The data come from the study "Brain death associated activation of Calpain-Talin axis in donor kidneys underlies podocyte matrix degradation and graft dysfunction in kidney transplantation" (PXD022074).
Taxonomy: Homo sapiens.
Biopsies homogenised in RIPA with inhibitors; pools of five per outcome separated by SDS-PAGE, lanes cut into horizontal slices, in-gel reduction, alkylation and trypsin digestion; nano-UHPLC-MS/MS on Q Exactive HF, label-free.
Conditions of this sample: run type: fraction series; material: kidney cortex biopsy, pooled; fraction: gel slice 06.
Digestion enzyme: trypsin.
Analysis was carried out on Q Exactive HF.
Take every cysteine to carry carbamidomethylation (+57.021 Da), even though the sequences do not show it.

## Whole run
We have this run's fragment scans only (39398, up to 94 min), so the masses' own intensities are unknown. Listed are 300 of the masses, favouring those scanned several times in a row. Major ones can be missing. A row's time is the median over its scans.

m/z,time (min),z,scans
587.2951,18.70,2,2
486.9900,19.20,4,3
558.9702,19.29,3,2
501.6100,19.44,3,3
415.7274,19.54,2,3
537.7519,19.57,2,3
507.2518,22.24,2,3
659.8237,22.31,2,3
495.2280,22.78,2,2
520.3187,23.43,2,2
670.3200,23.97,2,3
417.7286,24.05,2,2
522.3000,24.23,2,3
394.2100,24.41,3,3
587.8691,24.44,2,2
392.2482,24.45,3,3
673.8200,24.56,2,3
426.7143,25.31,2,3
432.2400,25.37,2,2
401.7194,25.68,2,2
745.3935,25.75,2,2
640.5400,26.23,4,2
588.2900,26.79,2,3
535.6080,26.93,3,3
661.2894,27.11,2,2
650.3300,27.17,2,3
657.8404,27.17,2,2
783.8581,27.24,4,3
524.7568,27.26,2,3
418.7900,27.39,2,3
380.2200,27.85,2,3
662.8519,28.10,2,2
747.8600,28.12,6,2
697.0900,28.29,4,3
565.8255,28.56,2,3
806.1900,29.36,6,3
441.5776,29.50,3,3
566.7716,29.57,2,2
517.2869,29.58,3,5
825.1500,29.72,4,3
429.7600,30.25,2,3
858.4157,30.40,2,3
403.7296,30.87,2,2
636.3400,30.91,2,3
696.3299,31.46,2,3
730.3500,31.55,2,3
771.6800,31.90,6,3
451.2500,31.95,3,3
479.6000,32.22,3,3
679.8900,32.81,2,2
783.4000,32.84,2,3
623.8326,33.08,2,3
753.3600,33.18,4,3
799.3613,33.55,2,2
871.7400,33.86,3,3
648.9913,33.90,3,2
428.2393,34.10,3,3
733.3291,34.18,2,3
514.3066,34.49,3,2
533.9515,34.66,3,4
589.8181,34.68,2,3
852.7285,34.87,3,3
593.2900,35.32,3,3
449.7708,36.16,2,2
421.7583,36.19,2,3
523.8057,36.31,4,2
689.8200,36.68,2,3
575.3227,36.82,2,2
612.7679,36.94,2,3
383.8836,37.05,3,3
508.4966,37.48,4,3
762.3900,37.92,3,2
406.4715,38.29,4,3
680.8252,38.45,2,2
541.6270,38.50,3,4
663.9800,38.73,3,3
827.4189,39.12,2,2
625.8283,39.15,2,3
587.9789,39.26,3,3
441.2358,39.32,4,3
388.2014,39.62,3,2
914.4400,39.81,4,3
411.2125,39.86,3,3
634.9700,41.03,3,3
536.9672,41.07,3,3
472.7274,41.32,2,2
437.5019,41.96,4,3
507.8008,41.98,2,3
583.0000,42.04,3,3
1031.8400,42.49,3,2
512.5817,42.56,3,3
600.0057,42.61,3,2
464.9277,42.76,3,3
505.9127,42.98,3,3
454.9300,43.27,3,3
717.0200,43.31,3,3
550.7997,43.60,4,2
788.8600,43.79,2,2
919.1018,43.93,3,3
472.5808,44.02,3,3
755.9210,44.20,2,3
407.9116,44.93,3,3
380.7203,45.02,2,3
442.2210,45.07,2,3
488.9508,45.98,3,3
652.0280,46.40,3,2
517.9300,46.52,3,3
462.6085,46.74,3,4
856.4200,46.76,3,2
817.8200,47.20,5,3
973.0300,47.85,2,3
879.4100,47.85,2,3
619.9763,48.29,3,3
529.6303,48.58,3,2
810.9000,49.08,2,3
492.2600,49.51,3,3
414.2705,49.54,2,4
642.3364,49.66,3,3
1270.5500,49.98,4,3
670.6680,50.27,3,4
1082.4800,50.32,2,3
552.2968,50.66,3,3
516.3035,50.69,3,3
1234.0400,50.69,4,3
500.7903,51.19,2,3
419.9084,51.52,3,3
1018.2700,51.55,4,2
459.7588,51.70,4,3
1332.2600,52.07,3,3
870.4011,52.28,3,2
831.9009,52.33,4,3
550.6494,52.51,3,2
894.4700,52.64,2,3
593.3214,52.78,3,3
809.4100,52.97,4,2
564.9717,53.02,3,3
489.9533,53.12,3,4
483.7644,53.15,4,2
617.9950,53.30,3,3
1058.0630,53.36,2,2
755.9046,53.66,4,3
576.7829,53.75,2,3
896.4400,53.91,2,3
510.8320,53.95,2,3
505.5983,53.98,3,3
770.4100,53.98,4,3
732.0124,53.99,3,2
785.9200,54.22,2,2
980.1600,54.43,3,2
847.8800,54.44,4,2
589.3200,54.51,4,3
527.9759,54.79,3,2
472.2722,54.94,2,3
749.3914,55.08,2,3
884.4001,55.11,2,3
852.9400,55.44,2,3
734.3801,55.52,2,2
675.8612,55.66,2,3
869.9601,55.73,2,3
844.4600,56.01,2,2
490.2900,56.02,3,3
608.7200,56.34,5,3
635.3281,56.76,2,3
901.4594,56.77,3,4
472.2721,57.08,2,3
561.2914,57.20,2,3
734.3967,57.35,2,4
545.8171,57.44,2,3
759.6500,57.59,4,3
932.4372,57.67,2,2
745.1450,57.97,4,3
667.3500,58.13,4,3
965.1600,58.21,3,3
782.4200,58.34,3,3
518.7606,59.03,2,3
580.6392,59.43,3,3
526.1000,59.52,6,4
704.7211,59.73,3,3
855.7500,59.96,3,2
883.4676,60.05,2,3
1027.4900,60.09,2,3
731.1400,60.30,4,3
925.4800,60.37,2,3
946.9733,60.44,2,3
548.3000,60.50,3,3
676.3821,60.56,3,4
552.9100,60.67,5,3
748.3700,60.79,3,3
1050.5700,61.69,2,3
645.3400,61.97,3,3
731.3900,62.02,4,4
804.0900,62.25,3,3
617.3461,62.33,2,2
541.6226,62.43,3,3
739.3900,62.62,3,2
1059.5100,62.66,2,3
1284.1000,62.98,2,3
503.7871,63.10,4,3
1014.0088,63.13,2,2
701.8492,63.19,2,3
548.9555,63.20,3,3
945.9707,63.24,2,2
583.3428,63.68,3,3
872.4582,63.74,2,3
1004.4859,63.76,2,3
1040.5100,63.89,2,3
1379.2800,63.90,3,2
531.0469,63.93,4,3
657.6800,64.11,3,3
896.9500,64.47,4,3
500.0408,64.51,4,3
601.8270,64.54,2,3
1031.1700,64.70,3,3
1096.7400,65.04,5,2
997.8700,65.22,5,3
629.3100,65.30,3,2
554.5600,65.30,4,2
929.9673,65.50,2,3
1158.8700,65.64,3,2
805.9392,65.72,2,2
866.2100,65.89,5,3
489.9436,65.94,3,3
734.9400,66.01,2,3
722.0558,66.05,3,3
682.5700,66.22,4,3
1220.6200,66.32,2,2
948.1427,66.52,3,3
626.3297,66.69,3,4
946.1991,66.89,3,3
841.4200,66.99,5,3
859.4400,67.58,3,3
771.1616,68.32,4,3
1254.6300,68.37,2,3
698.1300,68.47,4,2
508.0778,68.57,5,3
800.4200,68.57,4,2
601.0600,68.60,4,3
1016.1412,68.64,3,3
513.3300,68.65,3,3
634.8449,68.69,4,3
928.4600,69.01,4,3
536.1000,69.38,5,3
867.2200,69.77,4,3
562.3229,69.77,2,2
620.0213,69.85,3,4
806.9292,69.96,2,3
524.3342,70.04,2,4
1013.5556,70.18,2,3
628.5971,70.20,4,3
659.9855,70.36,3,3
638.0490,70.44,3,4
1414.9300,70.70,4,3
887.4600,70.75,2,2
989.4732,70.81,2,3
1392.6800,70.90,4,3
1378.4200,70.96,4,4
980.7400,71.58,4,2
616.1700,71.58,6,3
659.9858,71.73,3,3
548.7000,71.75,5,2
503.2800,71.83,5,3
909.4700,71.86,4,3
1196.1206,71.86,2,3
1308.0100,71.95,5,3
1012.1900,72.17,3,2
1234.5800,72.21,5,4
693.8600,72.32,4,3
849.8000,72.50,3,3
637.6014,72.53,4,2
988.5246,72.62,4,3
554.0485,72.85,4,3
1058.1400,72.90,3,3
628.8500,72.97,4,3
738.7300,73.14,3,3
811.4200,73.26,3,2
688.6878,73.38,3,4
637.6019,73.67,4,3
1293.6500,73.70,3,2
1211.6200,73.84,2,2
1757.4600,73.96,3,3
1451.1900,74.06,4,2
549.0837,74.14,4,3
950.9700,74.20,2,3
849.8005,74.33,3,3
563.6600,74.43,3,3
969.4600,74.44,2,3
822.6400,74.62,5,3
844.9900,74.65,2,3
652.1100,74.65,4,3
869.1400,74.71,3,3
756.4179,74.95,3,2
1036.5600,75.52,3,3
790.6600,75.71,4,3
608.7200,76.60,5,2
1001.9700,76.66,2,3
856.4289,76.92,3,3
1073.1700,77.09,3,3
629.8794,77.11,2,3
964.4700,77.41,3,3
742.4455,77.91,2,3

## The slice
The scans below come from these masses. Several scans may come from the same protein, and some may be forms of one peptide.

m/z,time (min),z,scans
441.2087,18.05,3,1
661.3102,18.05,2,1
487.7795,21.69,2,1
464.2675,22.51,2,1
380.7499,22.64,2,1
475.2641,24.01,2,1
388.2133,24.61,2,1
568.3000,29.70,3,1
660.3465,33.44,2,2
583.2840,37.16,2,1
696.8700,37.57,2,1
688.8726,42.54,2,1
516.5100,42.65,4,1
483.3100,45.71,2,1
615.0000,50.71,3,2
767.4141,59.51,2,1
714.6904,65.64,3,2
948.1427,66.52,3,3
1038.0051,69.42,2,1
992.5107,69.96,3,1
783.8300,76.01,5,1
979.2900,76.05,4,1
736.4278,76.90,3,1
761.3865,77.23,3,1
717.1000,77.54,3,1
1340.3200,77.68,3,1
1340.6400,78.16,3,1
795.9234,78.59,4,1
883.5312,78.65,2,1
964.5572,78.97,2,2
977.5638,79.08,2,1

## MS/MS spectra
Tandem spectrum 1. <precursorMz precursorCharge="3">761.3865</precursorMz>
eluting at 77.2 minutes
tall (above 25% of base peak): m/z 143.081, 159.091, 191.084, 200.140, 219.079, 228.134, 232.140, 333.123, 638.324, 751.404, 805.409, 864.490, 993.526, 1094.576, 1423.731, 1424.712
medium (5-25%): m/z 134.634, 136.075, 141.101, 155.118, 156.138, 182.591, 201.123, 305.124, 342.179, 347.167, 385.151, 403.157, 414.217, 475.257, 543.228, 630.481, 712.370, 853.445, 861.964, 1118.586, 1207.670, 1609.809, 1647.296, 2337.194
Matched peaks: y2 +GR = 232.140, y3 +D = 347.167, y4 +K = 475.257, y5 +Y = 638.324, y6 +L = 751.404, y7 +L = 864.490, y8 +E = 993.526, y9 +T = 1094.576, y10 +I = 1207.670, y12 +SE = 1423.731, y12^2+ = 712.370, y13 +W = 1609.809, y13^2+ = 805.409, y14^2+ +L = 861.964, b2 +SM = 219.079, b3 +N = 333.123, y14-17^2+ = 853.445, b5-17 = 543.228, a2 = 191.084, a3 = 305.124, int(NI-28) = 200.140, int(NI) = 228.134, int(WSE-18) = 385.151, int(WSE) = 403.157, imm. Y = 136.075, imm. W = 159.091
Candidate: SMNINLWSEITELLYKDGR (high)

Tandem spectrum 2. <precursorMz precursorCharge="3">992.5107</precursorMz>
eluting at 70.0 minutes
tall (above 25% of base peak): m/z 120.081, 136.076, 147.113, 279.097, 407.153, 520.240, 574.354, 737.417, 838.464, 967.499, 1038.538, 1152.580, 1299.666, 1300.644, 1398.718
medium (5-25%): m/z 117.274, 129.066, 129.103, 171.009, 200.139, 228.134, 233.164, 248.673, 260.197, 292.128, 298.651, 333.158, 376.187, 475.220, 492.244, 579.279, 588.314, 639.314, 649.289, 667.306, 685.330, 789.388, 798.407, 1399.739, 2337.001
Matched peaks: y1 +K = 147.113, y2 +I = 260.197, y5 +SNL = 574.354, y6 +Y = 737.417, y7 +T = 838.464, y8 +E = 967.499, y9 +A = 1038.538, y10 +N = 1152.580, y11 +F = 1299.666, y12 +V = 1398.718, b2 +GA = 129.066, b3 +Y = 292.128, b4 +D = 407.153, b5 +I = 520.240, b6 +F = 667.306, b14^2+ = 789.388, y1-18 = 129.103, b6-18 = 649.289, a5 = 492.244, a6 = 639.314, int(AK) = 200.139, int(LN) = 228.134, int(YD) = 279.097, int(FNA) = 333.158, int(DIF) = 376.187, imm. F = 120.081, imm. Y = 136.076
Candidate: GAYDIFLNAKEQNIVFNAETYSNLIK (high)

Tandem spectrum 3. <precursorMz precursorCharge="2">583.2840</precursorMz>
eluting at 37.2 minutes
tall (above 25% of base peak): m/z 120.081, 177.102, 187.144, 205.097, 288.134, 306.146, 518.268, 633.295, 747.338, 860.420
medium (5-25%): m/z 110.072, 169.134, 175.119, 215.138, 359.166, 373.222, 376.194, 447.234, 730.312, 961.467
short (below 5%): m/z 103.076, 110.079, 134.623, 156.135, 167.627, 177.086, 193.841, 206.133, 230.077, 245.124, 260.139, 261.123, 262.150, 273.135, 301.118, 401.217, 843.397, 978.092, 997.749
Matched peaks: y1 +R = 175.119, y2 +S = 262.150, y3 +N = 376.194, y4 +A = 447.234, y5 +A = 518.268, y6 +D = 633.295, y7 +N = 747.338, y8 +L = 860.420, y9 +T = 961.467, b2 +GF = 205.097, b3 +T = 306.146, y2-17 = 245.124, y3-17 = 359.166, y7-17 = 730.312, y8-17 = 843.397, b3-18 = 288.134, b4-18 = 401.217, a2 = 177.102, int(TL-28) = 187.144, int(TL) = 215.138, int(ND) = 230.077, imm. F = 120.081
Candidate: GFTLNDAANSR (high)

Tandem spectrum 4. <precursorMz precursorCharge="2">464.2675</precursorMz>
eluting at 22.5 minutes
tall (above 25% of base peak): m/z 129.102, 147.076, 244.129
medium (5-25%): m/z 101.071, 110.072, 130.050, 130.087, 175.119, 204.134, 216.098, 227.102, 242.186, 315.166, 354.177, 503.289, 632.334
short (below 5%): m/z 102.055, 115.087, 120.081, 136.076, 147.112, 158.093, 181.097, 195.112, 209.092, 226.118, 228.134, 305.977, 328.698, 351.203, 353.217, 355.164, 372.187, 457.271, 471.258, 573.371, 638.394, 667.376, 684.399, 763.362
Matched peaks: y1 +Q = 147.076, y2 +P = 244.129, y3 +Q = 372.187, y4 +V = 471.258, b2 +LK = 242.186, b4 +SQ = 457.271, b6 +VQ = 684.399, y1-17 = 130.050, y2-18 = 226.118, y2-17 = 227.102, y3-18 = 354.177, y3-17 = 355.164, b6-17 = 667.376, int(SQ) = 216.098, int(QV) = 228.134, int(SQV) = 315.166, imm. Q = 101.071
Candidate: LKSQVQPQ (high)

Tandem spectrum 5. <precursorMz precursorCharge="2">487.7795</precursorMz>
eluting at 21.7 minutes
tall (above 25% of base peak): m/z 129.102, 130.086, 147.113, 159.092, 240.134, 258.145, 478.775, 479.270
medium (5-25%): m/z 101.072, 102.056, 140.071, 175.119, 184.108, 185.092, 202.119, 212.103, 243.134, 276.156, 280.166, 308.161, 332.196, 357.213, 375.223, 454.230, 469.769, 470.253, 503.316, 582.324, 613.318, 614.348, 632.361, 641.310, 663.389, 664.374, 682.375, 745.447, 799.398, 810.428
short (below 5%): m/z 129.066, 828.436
Matched peaks: y1 +K = 147.113, y2 +E = 276.156, y3 +V = 375.223, y4 +K = 503.316, y5 +E = 632.361, y6 +L = 745.447, b7 = 828.436, y1-18 = 129.102, y1-17 = 130.086, y2-18 = 258.145, y3-18 = 357.213, y5-18 = 614.348, b2-18 = 212.103, b4-18 = 454.230, b5-18 = 582.324, b6-17 = 682.375, b7-18 = 810.428, a1 = 101.072, a2 = 202.119, p-18^2+ = 478.775, p-17^2+ = 479.270, int(LE) = 243.134, imm. E = 102.056
Candidate: QTLEKVEK (high)

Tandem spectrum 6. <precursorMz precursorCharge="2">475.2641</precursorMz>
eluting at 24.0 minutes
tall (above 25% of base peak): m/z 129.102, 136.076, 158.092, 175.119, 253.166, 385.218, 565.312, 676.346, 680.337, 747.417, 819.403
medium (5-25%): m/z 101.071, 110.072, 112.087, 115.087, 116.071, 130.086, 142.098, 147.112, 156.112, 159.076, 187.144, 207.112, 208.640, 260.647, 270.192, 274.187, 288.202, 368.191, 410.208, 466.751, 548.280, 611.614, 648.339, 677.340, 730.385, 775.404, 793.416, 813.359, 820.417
Matched peaks: y1 +R = 175.119, y2 +V = 274.187, y4 +YQ = 565.312, y5 +D = 680.337, b2 +LR = 270.192, b3 +D = 385.218, b4 +Y = 548.280, b5 +Q = 676.346, b6 +V = 775.404, y1-17 = 158.092, y6-17 = 819.403, y6-17^2+ = 410.208, b2-17 = 253.166, b3-17 = 368.191, a6 = 747.417, p-17^2+ = 466.751, imm. Q = 101.071, imm. R-17 = 112.087, imm. Y = 136.076
Candidate: LRDYQVR (high)

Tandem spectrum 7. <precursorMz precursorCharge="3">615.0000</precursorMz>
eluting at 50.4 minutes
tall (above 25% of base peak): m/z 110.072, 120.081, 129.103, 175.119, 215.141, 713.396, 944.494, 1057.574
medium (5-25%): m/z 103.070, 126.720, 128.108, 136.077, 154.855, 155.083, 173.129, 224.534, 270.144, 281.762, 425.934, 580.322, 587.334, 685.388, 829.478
Matched peaks: y1 +R = 175.119, y4 +KFH = 587.334, y6 +IE = 829.478, y7 +D = 944.494, y8 +L = 1057.574, y12^2+ = 713.396, b3-18 = 270.144, int(GP) = 155.083, int(TI) = 215.141, imm. H = 110.072, imm. F = 120.081
Candidate: SSLEGPTILDIEKFHR picked at isotope +1 (fairly high)

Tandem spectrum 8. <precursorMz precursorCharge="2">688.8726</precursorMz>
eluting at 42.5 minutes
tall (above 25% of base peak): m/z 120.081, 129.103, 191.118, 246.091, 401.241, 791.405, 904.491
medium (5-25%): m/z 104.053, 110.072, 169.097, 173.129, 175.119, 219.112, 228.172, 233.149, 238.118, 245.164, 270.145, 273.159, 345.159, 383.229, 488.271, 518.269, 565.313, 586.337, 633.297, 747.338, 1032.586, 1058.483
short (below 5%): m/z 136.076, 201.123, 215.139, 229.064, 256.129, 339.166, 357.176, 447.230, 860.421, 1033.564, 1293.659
Matched peaks: y1 +R = 175.119, y4 +NIY = 565.313, y6 +PE = 791.405, y7 +I = 904.491, y8 +K = 1032.586, b2 +MN = 246.091, b3 +V = 345.159, b5 +KI = 586.337, y5-17^2+ = 339.166, b2-17 = 229.064, int(VK) = 228.172, int(ENI) = 357.176, imm. M = 104.053, imm. Y = 136.076
Candidate: MNVKIPENIYR (high)

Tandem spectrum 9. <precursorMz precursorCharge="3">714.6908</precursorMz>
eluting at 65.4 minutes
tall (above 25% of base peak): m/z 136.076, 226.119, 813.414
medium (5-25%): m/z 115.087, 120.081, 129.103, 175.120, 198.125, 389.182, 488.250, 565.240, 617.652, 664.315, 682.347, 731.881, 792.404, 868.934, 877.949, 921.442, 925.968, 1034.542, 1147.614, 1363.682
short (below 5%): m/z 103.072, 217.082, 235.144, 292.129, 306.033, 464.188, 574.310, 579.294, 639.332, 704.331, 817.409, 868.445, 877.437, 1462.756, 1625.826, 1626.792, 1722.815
Matched peaks: y1 +R = 175.120, y3 +CE = 464.188, y4 +T = 565.240, y5 +V = 664.315, y6 +K = 792.404, y7 +E = 921.442, y9 +IL = 1147.614, y9^2+ = 574.310, y11 +SE = 1363.682, y11^2+ = 682.347, y12 +V = 1462.756, y12^2+ = 731.881, y13 +Y = 1625.826, y13^2+ = 813.414, y14^2+ +Q = 877.437, y15^2+ +P = 925.968, y15^3+ = 617.652, b3 +AGY = 292.129, b4 +P = 389.182, y14-18^2+ = 868.445, y14-17^2+ = 868.934, int(PQ-28) = 198.125, int(SE) = 217.082, int(PQ) = 226.119, int(PQYV) = 488.250, imm. Y = 136.076
Candidate: AGYPQYVSEILEKVTCER (high)

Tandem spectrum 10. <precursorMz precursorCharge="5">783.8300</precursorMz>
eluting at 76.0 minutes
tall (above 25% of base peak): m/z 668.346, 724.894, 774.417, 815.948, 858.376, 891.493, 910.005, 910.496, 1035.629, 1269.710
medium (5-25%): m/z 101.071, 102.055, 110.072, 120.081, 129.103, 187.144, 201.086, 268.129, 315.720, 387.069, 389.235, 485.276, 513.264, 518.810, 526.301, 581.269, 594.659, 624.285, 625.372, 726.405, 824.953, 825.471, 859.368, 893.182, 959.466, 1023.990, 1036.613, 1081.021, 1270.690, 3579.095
Matched peaks: y3 +LEK = 389.235, y4 +H = 526.301, y5 +V = 625.372, y6 +T = 726.405, y7 +V = 825.471, y9 +PL = 1035.629, y11 +SF = 1269.710, y16^2+ = 891.493, y16^3+ = 594.659, b12^2+ = 668.346, b13^2+ +I = 724.894, b14^2+ +V = 774.417, b15^2+ +T = 824.953, b17^2+ +LG = 910.005, y1-18 = 129.103, b15-18^2+ = 815.948, int(EA) = 201.086, int(PSTNI) = 513.264, imm. Q = 101.071, imm. E = 102.055, imm. H = 110.072, imm. F = 120.081
Candidate: GEIETVKQLHEAIVTLGLAEPSTNISFPLVTVHLEK picked at isotope +2 (fairly high)

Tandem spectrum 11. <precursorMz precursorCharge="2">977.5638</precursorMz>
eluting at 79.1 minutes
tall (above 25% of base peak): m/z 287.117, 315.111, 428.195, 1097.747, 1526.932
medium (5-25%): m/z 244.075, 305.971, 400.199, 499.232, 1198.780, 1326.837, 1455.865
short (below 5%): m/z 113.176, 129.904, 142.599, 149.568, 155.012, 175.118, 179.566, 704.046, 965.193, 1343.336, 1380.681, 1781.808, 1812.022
Matched peaks: y1 +R = 175.118, y9 = 1097.747, y10 +T = 1198.780, y11 +Q = 1326.837, y12 +E = 1455.865, y13 +A = 1526.932, b2 +[Delta:H(2)C(2)]-CG = 244.075, b3 +A = 315.111, b4 +I = 428.195, b5 +A = 499.232, a3 = 287.117, a4 = 400.199
Candidate: [Delta:H(2)C(2)]-CGAIAEQTPILLLFLLR (fairly high)

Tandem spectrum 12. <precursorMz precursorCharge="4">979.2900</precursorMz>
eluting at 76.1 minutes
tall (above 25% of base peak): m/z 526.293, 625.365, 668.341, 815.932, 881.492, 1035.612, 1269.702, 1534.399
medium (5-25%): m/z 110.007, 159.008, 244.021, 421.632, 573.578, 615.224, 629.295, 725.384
Matched peaks: y4 = 526.293, y5 +V = 625.365, y9 = 1035.612, y11 +SF = 1269.702, b12^2+ = 668.341, b16^2+ = 881.492, b15-18^2+ = 815.932
Candidate: GEIETVKQLHEAIVTLGLAEPSTNISFPLVTVHLEK picked at isotope +1 (low)

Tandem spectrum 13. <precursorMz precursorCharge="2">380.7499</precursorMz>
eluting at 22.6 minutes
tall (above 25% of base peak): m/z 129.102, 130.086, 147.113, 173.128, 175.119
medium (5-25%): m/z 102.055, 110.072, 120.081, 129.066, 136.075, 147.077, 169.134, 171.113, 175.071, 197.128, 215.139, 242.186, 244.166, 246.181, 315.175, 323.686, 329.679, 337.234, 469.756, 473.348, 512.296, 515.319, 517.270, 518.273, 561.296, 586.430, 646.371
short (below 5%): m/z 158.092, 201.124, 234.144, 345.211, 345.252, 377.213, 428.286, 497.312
Matched peaks: y1 +K = 147.113, y2 +V = 246.181, y3 +V = 345.252, y4 +K = 473.348, y5 +L = 586.430, y6^2+ +S = 337.234, b2 +SS = 175.071, b5 +LKV = 515.319, y1-18 = 129.102, y1-17 = 130.086, b5-18 = 497.312, a2 = 147.077, int(SLKV) = 428.286
Candidate: SSLKVVK (high)

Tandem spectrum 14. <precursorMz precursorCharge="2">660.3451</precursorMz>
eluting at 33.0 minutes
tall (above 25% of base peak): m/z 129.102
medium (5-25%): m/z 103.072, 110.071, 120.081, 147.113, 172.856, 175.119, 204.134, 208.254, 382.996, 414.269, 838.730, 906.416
Matched peaks: y1 +K = 147.113, y2 +G = 204.134, y4 +PL = 414.269, b8 = 906.416, y1-18 = 129.102
Candidate: KLCSSCGLPLGK (fairly high)

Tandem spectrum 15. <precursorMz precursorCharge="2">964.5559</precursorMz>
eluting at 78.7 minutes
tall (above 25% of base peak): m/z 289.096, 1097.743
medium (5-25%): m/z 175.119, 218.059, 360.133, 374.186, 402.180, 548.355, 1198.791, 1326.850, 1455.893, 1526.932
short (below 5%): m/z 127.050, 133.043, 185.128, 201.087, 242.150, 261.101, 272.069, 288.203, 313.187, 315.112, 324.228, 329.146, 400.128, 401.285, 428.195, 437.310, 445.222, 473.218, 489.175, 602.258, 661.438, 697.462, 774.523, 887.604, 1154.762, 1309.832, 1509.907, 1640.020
Relative to scan 11, the neutral mass is about 26.02 Da lighter. The peaks in common include that scan's y1, y9, y10, y11, y12 and y13. Moved by the same mass: that scan's b2 to 218.059, b3 to 289.096, b4 to 402.180, b5 to 473.218.
Matched peaks: y1 +R = 175.119, y2 +L = 288.203, y3 +L = 401.285, y4 +F = 548.355, y5 +L = 661.438, y6 +L = 774.523, y7 +L = 887.604, y9 +PI = 1097.743, y10 +T = 1198.791, y11 +Q = 1326.850, y12 +E = 1455.893, y13 +A = 1526.932, y14 +I = 1640.020, b2 +CG = 218.059, b3 +A = 289.096, b4 +I = 402.180, b5 +A = 473.218, b6 +E = 602.258, y11-17 = 1309.832, y13-17 = 1509.907, a1 = 133.043, a3 = 261.101, a4 = 374.186, a5 = 445.222, int(AI) = 185.128, int(AE) = 201.087, int(GAI) = 242.150, int(GAIA) = 313.187, int(PIL) = 324.228, int(AEQ) = 329.146, int(PILL) = 437.310, int(PILLLF) = 697.462
Candidate: CGAIAEQTPILLLFLLR (high)

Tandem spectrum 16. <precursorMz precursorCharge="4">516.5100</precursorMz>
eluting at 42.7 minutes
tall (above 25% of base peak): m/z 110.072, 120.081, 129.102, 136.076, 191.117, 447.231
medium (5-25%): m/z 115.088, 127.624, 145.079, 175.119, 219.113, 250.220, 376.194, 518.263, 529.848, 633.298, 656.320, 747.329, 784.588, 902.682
Relative to scan 3, the neutral mass is about 897.46 Da heavier. Recurring here: scan 3's y1, y3, y4 and y6.
Matched peaks: y1 +R = 175.119, y3 +NS = 376.194, y4 +A = 447.231, y6 +DA = 633.298, b2 +AF = 219.113, a2 = 191.117, imm. H = 110.072, imm. F = 120.081
Candidate: AFAETHIKGFTLNDAANSR (fairly high)

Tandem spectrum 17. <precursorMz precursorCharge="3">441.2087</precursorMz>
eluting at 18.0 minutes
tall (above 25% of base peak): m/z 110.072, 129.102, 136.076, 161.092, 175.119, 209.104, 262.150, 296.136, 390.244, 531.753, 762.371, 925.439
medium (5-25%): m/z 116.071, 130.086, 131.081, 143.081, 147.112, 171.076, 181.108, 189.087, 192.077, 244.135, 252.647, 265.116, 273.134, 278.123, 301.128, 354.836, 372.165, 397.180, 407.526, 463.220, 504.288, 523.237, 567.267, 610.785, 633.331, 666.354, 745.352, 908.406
Matched peaks: y1 +R = 175.119, y2 +S = 262.150, y3 +K = 390.244, y4 +N = 504.288, y4^2+ = 252.647, y5 +E = 633.331, y6 +E = 762.371, y7 +Y = 925.439, y7^2+ = 463.220, y8^2+ +H = 531.753, y8^3+ = 354.836, y9^2+ +A = 567.267, y10^2+ +S = 610.785, y10^3+ = 407.526, b2 +TS = 189.087, b4 +AH = 397.180, y4-17^2+ = 244.135, y6-17 = 745.352, y7-17 = 908.406, y8-17^2+ = 523.237, b2-18 = 171.076, a2 = 161.092, int(AH-28) = 181.108, int(AH) = 209.104, int(HY-28) = 273.134, int(SAH-18) = 278.123, int(SAH) = 296.136, int(HY) = 301.128, int(AHY) = 372.165, imm. H = 110.072, imm. Y = 136.076
Candidate: TSAHYEENKSR (high)

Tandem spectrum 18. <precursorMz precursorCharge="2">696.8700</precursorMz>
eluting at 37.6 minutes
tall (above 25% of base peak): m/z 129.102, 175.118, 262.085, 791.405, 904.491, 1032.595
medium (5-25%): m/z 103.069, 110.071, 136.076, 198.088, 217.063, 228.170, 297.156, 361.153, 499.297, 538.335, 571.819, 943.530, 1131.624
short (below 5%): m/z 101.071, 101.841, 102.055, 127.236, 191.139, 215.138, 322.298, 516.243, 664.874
Compared with scan 8, the neutral mass is about 15.99 Da heavier. The peaks in common include scan 8's y1, y6, y7 and y8. Shifted by that mass: scan 8's b2 to 262.085, b3 to 361.153.
Matched peaks: y1 +R = 175.118, y6 = 791.405, y7 +I = 904.491, y8 +K = 1032.595, b2 +M[Oxidation]N = 262.085, b3 +V = 361.153, b2-64 = 198.088, b3-64 = 297.156, b5-64 = 538.335, p-64^2+ = 664.874, int(VK) = 228.170, imm. E = 102.055, imm. Y = 136.076
Candidate: M[Oxidation]NVKIPENIYR (high)

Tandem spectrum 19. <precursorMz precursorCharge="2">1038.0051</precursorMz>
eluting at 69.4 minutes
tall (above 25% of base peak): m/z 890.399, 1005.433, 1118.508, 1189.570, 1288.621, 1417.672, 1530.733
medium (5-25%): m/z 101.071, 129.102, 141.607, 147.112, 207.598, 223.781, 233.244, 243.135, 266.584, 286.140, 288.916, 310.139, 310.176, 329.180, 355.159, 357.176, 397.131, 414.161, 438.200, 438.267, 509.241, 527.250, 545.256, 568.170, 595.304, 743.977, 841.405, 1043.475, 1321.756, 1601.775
Matched peaks: y1 +K = 147.112, y2 +Y = 310.176, y3 +K = 438.267, y6 +CYE = 890.399, y7 +D = 1005.433, y8 +I = 1118.508, y9 +A = 1189.570, y10 +V = 1288.621, y11 +E = 1417.672, y12 +L = 1530.733, y13 +A = 1601.775, b3 +GDL = 286.140, b6 +STA = 545.256, y1-18 = 129.102, b4-18 = 355.159, b6-18 = 527.250, int(LE) = 243.135, int(DCYE) = 568.170
Candidate: GDLSTALEVAIDCYEKYK (high)

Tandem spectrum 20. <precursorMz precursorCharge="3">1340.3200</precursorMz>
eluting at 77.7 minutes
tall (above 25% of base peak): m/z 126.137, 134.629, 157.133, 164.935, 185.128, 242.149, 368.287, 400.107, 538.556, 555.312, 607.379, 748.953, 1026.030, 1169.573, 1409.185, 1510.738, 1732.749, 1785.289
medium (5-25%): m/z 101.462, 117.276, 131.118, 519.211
Matched peaks: y5 = 607.379, y26^2+ = 1409.185, b2 +AI = 185.128, b5 +LQE = 555.312, a2 = 157.133, int(AGL) = 242.149
Candidate: AILQENGCLSDSDMFSQAGLRSEAANGNLDFVLSFLK picked at isotope +1 (low); else AILQEN[Deamidated]GCLSDSDMFSQAGLRSEAANGNLDFVLSFLK (very low)
Either deamidation, or the instrument picked a heavier isotope.

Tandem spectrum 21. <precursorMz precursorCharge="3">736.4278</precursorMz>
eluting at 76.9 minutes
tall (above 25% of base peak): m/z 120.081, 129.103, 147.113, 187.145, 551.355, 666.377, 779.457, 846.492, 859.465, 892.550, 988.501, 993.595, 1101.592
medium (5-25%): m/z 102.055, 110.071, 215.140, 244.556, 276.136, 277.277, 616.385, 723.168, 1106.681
Matched peaks: y1 +K = 147.113, y4 +KYL = 551.355, y5 +D = 666.377, y7 +IL = 892.550, y8 +T = 993.595, y9 +I = 1106.681, b7 = 859.465, b8 +E = 988.501, b9 +I = 1101.592, y1-18 = 129.103, int(IT-28) = 187.145, int(IT) = 215.140, int(FQ) = 276.136, imm. E = 102.055, imm. F = 120.081
Candidate: KFQILNDEIITILDKYLK (high)

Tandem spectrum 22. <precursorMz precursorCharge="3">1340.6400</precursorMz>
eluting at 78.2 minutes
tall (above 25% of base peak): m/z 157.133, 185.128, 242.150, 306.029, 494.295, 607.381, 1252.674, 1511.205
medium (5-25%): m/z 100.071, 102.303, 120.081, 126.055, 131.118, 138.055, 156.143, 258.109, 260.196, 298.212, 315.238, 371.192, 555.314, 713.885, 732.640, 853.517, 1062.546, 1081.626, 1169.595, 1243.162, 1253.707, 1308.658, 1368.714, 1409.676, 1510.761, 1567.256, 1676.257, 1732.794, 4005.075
Matched peaks: y2 +LK = 260.196, y4 +SF = 494.295, y5 +L = 607.381, y7 +FV = 853.517, y9 +LD = 1081.626, y22^2+ = 1169.595, y24^2+ +MF = 1308.658, y26^2+ +SD = 1409.676, y29^2+ +LSD = 1567.256, y32^2+ +NGC = 1732.794, b2 +AI = 185.128, b3 +L = 298.212, b5 +QE = 555.314, a2 = 157.133, int(LQ) = 242.150, int(QE) = 258.109, int(LQE) = 371.192, imm. F = 120.081
Candidate: AILQENGCLSDSDMFSQAGLRSEAAN[Deamidated]GNLDFVLSFLK picked at isotope +1 (fairly high)

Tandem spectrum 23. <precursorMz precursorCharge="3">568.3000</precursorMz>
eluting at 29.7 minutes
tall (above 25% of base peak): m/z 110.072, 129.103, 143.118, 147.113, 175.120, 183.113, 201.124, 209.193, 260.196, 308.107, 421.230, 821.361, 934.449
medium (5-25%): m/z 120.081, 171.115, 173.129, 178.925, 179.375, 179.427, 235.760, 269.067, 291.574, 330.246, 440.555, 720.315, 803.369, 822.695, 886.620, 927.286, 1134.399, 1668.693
Matched peaks: no assignments
Candidate: no confident match

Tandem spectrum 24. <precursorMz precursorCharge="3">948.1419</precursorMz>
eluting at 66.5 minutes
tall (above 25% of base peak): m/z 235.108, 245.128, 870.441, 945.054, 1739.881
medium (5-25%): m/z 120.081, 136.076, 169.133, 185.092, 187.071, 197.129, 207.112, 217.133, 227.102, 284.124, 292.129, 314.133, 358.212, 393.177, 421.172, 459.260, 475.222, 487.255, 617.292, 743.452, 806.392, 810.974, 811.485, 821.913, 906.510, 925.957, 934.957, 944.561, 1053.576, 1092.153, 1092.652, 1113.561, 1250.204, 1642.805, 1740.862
Matched peaks: y6 = 743.452, y7 +Y = 906.510, y8 +F = 1053.576, y13 = 1642.805, y13^2+ = 821.913, y14 +P = 1739.881, y14^2+ = 870.441, y15^2+ +E = 934.957, y18^2+ +PFI = 1113.561, b2 +YA = 235.108, b3 +G = 292.129, b4 +E = 421.172, b6 +PV = 617.292, y15-18^2+ = 925.957, a2 = 207.112, a4 = 393.177, int(PV-28) = 169.133, int(GE) = 187.071, int(PV) = 197.129, int(PF-28) = 217.133, int(EP) = 227.102, int(PF) = 245.128, int(GEP) = 284.124, int(PES) = 314.133, int(PFI) = 358.212, int(PFIE) = 487.255, imm. F = 120.081, imm. Y = 136.076
Candidate: YAGEPVPFIEPPESFEFYAQQLRK (fairly high)

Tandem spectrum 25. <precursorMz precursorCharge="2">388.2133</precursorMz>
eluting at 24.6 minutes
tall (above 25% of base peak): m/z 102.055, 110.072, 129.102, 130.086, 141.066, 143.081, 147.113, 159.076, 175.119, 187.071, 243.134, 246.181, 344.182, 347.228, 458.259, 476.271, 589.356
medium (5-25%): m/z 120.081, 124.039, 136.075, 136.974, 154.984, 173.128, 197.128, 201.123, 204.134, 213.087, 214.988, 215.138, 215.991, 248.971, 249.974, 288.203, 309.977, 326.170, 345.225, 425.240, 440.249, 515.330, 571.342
Matched peaks: y1 +K = 147.113, y2 +V = 246.181, y3 +T = 347.228, y4 +E = 476.271, y5 +I = 589.356, b2 +GE = 187.071, y1-18 = 129.102, y1-17 = 130.086, y4-18 = 458.259, y5-18 = 571.342, a2 = 159.076, int(TV-28) = 173.128, int(TV) = 201.123, int(EI-28) = 215.138, int(EI) = 243.134, int(IET-18) = 326.170, int(IET) = 344.182, imm. E = 102.055
Candidate: GEIETVK (high)

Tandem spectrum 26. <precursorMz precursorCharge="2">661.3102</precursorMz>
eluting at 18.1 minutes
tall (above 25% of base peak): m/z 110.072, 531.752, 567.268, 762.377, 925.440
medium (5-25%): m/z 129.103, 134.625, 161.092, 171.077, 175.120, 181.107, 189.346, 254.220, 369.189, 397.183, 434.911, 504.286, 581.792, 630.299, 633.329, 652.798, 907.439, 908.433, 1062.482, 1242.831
The same neutral mass as scan 17, in a different charge state and at about the same time. Recurring here: scan 17's b4, y1, y4, y5, y6, y7, y8^2+ and y9^2+.
Matched peaks: y1 +R = 175.120, y4 +NKS = 504.286, y5 +E = 633.329, y6 +E = 762.377, y7 +Y = 925.440, y8 +H = 1062.482, y8^2+ = 531.752, y9^2+ +A = 567.268, b4 = 397.183, y7-18 = 907.439, b2-18 = 171.077, a2 = 161.092, a4 = 369.189, p-17^2+ = 652.798, imm. H = 110.072
Candidate: TSAHYEENKSR (high)

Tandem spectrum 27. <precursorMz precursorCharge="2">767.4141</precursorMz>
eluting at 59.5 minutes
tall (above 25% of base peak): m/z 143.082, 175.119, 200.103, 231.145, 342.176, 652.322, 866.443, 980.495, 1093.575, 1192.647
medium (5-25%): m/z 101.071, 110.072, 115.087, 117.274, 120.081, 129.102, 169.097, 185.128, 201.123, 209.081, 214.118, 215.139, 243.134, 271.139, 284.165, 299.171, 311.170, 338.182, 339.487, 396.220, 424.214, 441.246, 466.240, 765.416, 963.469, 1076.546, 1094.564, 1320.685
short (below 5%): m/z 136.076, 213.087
Matched peaks: y1 +R = 175.119, y2 +Y = 338.182, y3 +Q = 466.240, y4 +W = 652.322, y6 +TL = 866.443, y7 +N = 980.495, y8 +L = 1093.575, y9 +V = 1192.647, b2 +AA = 143.082, b3 +A = 214.118, b4 +Q = 342.176, b5 +V = 441.246, y7-17 = 963.469, y8-17 = 1076.546, b5-17 = 424.214, a2 = 115.087, int(AQ) = 200.103, int(TL) = 215.139, int(AAQ) = 271.139, int(AQV) = 299.171, imm. Q = 101.071, imm. Y = 136.076
Candidate: AAAQVLNTLWQYR (high)

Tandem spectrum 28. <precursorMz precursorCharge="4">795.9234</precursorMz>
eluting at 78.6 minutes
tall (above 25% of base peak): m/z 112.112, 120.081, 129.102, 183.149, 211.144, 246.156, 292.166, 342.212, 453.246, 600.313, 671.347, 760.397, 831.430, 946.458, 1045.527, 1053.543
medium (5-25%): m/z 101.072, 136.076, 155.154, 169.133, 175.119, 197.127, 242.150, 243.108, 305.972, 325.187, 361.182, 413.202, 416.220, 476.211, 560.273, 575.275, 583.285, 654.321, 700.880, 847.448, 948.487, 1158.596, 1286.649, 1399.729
Matched peaks: y1 +R = 175.119, y2 +A = 246.156, y3 +D = 361.182, y4 +D = 476.211, y5 +V = 575.275, y7 +GK = 760.397, y8 +A = 831.430, y8^2+ = 416.220, y9 +D = 946.458, y10 +V = 1045.527, y11 +L = 1158.596, y15^2+ = 847.448, y19^2+ = 1053.543, b2 +[Delta:H(2)C(2)]-LA = 211.144, b3 +N = 325.187, b4 +Q = 453.246, b5 +F = 600.313, b6 +A = 671.347, b5-17 = 583.285, b6-17 = 654.321, a1 = 112.112, a2 = 183.149, int(PV-28) = 169.133, int(PV) = 197.127, int(LQ) = 242.150, int(NQ) = 243.108, int(YK) = 292.166, int(PVTD) = 413.202, int(PVTDF) = 560.273, imm. Q = 101.072, imm. F = 120.081, imm. Y = 136.076
Candidate: [Delta:H(2)C(2)]-LANQFAIYKPVTDFFLQLVDAGKVDDAR (fairly high)

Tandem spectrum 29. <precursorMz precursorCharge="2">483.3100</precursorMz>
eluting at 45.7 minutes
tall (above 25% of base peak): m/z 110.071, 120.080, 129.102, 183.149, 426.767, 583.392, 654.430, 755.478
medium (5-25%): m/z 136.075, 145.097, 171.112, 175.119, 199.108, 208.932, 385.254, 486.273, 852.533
Matched peaks: y1 +R = 175.119, y3 +PL = 385.254, y5 +VV = 583.392, y6 +A = 654.430, y7 +T = 755.478, y8 +P = 852.533, y8^2+ = 426.767, a2 = 183.149, int(AV) = 171.112, int(PT) = 199.108
Candidate: LPTAVVPLR (high)

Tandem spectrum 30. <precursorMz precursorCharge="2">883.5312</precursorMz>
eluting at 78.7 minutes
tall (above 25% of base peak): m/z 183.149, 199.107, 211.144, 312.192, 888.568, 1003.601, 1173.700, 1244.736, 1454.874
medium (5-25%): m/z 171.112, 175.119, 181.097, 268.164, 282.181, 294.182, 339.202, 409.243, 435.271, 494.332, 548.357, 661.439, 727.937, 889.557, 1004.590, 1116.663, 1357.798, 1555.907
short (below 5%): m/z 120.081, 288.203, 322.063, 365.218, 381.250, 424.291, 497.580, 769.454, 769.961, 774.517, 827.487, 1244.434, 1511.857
Matched peaks: y1 +R = 175.119, y2 +L = 288.203, y3 +F = 435.271, y4 +L = 548.357, y5 +I = 661.439, y6 +I = 774.517, y7 +N = 888.568, y8 +D = 1003.601, y9 +L = 1116.663, y10 +G = 1173.700, y11 +A = 1244.736, y13 +PI = 1454.874, y13^2+ = 727.937, y14 +T = 1555.907, b2 +LP = 211.144, b3 +T = 312.192, b4 +P = 409.243, y14-18^2+ = 769.454, b3-18 = 294.182, a2 = 183.149, a4 = 381.250, int(GL) = 171.112, int(PT-18) = 181.097, int(PT) = 199.107, int(PIA) = 282.181, int(PIAG) = 339.202, imm. F = 120.081, y14-18^2+ isotope = 769.961
Candidate: LPTPIAGLDNIILFLR (high)

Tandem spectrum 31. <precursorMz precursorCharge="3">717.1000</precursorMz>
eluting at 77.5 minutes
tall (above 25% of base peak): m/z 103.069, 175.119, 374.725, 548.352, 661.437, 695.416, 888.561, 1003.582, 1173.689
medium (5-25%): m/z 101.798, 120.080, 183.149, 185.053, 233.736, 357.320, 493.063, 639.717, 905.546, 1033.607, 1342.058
Against scan 30, the neutral mass is about 383.23 Da heavier. Shared peaks include scan 30's y1, y4, y5, y7, y8 and y10. Shifted by that mass: scan 30's b3 to 695.416 (b6 here).
Matched peaks: y1 +R = 175.119, y4 +LFL = 548.352, y5 +I = 661.437, y7 +NI = 888.561, y8 +D = 1003.582, y10 +GL = 1173.689, b6 = 695.416, b8 +PI = 905.546, b10 +AG = 1033.607, imm. F = 120.080
Candidate: INRLPTPIAGLDNIILFLR (high)

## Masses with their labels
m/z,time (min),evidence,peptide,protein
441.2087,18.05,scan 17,TSAHYEENKSR,CYFIP1
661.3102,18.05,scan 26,TSAHYEENKSR,CYFIP1
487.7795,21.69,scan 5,QTLEKVEK,LRPPRC
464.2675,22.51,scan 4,LKSQVQPQ,CRYL1
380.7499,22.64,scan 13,SSLKVVK,PKP4 (or a close relative)
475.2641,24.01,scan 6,LRDYQVR,SMARCA5
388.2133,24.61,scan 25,GEIETVK,LRPPRC
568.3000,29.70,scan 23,no label,-
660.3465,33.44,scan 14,KLCSSCGLPLGK,LIMCH1
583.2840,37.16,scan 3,GFTLNDAANSR,LRPPRC
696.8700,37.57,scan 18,M[Oxidation]NVKIPENIYR,LRPPRC
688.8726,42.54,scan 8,MNVKIPENIYR,LRPPRC
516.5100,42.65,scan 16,AFAETHIKGFTLNDAANSR,LRPPRC
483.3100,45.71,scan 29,LPTAVVPLR,LNPEP
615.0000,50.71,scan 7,SSLEGPTILDIEKFHR picked at isotope +1,CYFIP1
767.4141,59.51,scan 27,AAAQVLNTLWQYR,PKP4
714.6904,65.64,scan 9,AGYPQYVSEILEKVTCER,LRPPRC
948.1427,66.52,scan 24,YAGEPVPFIEPPESFEFYAQQLRK,LRPPRC
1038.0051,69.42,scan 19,GDLSTALEVAIDCYEKYK,LRPPRC
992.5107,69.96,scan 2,GAYDIFLNAKEQNIVFNAETYSNLIK,LRPPRC
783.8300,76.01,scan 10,GEIETVKQLHEAIVTLGLAEPSTNISFPLVTVHLEK picked at isotope +2,LRPPRC
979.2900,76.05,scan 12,GEIETVKQLHEAIVTLGLAEPSTNISFPLVTVHLEK picked at isotope +1 (uncertain),"LRPPRC, if the peptide is right"
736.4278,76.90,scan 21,KFQILNDEIITILDKYLK,CYFIP1
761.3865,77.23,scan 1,SMNINLWSEITELLYKDGR,LRPPRC
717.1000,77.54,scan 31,INRLPTPIAGLDNIILFLR,LIMCH1
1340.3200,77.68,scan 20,AILQENGCLSDSDMFSQAGLRSEAANGNLDFVLSFLK picked at isotope +1 (only a guess),"LRPPRC, if the peptide is right"
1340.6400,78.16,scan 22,AILQENGCLSDSDMFSQAGLRSEAAN[Deamidated]GNLDFVLSFLK picked at isotope +1,LRPPRC
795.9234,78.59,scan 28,[Delta:H(2)C(2)]-LANQFAIYKPVTDFFLQLVDAGKVDDAR,LRPPRC
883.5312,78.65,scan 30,LPTPIAGLDNIILFLR,LIMCH1
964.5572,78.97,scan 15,CGAIAEQTPILLLFLLR,LRPPRC
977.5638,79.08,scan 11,[Delta:H(2)C(2)]-CGAIAEQTPILLLFLLR,LRPPRC

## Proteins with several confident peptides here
- Scans 1, 2, 3, 5, 8, 9, 10, 11, 15, 16, 18, 19, 22, 24, 25 and 28: 14 peptides of Leucine-rich PPR motif-containing protein, mitochondrial (LRPPRC, P42704). These scans cover residues 288-295, 315-332, 493-529, 551-569, 614-624, 800-853, 1050-1075, 1091-1109, 1244-1271, 1277-1293 and 1365-1388 of its 1394 residues. Scans 12 and 20 may belong here too.
- Scans 7, 17, 21 and 26: 3 peptides of Cytoplasmic FMR1-interacting protein 1 (CYFIP1, Q7L576). These scans cover residues 321-331, 582-597 and 1210-1227 of its 1253 residues.
- Scans 13 and 27: 2 peptides of Plakophilin-4 (PKP4, Q99569). These scans cover residues 976-995 of its 1192 residues. 1 of the peptides could also come from a close relative.
- Scans 14, 30 and 31: 3 peptides of LIM and calponin homology domains-containing protein 1 (LIMCH1, Q9UPQ0). These scans cover residues 69-87 and 1011-1022 of its 1083 residues.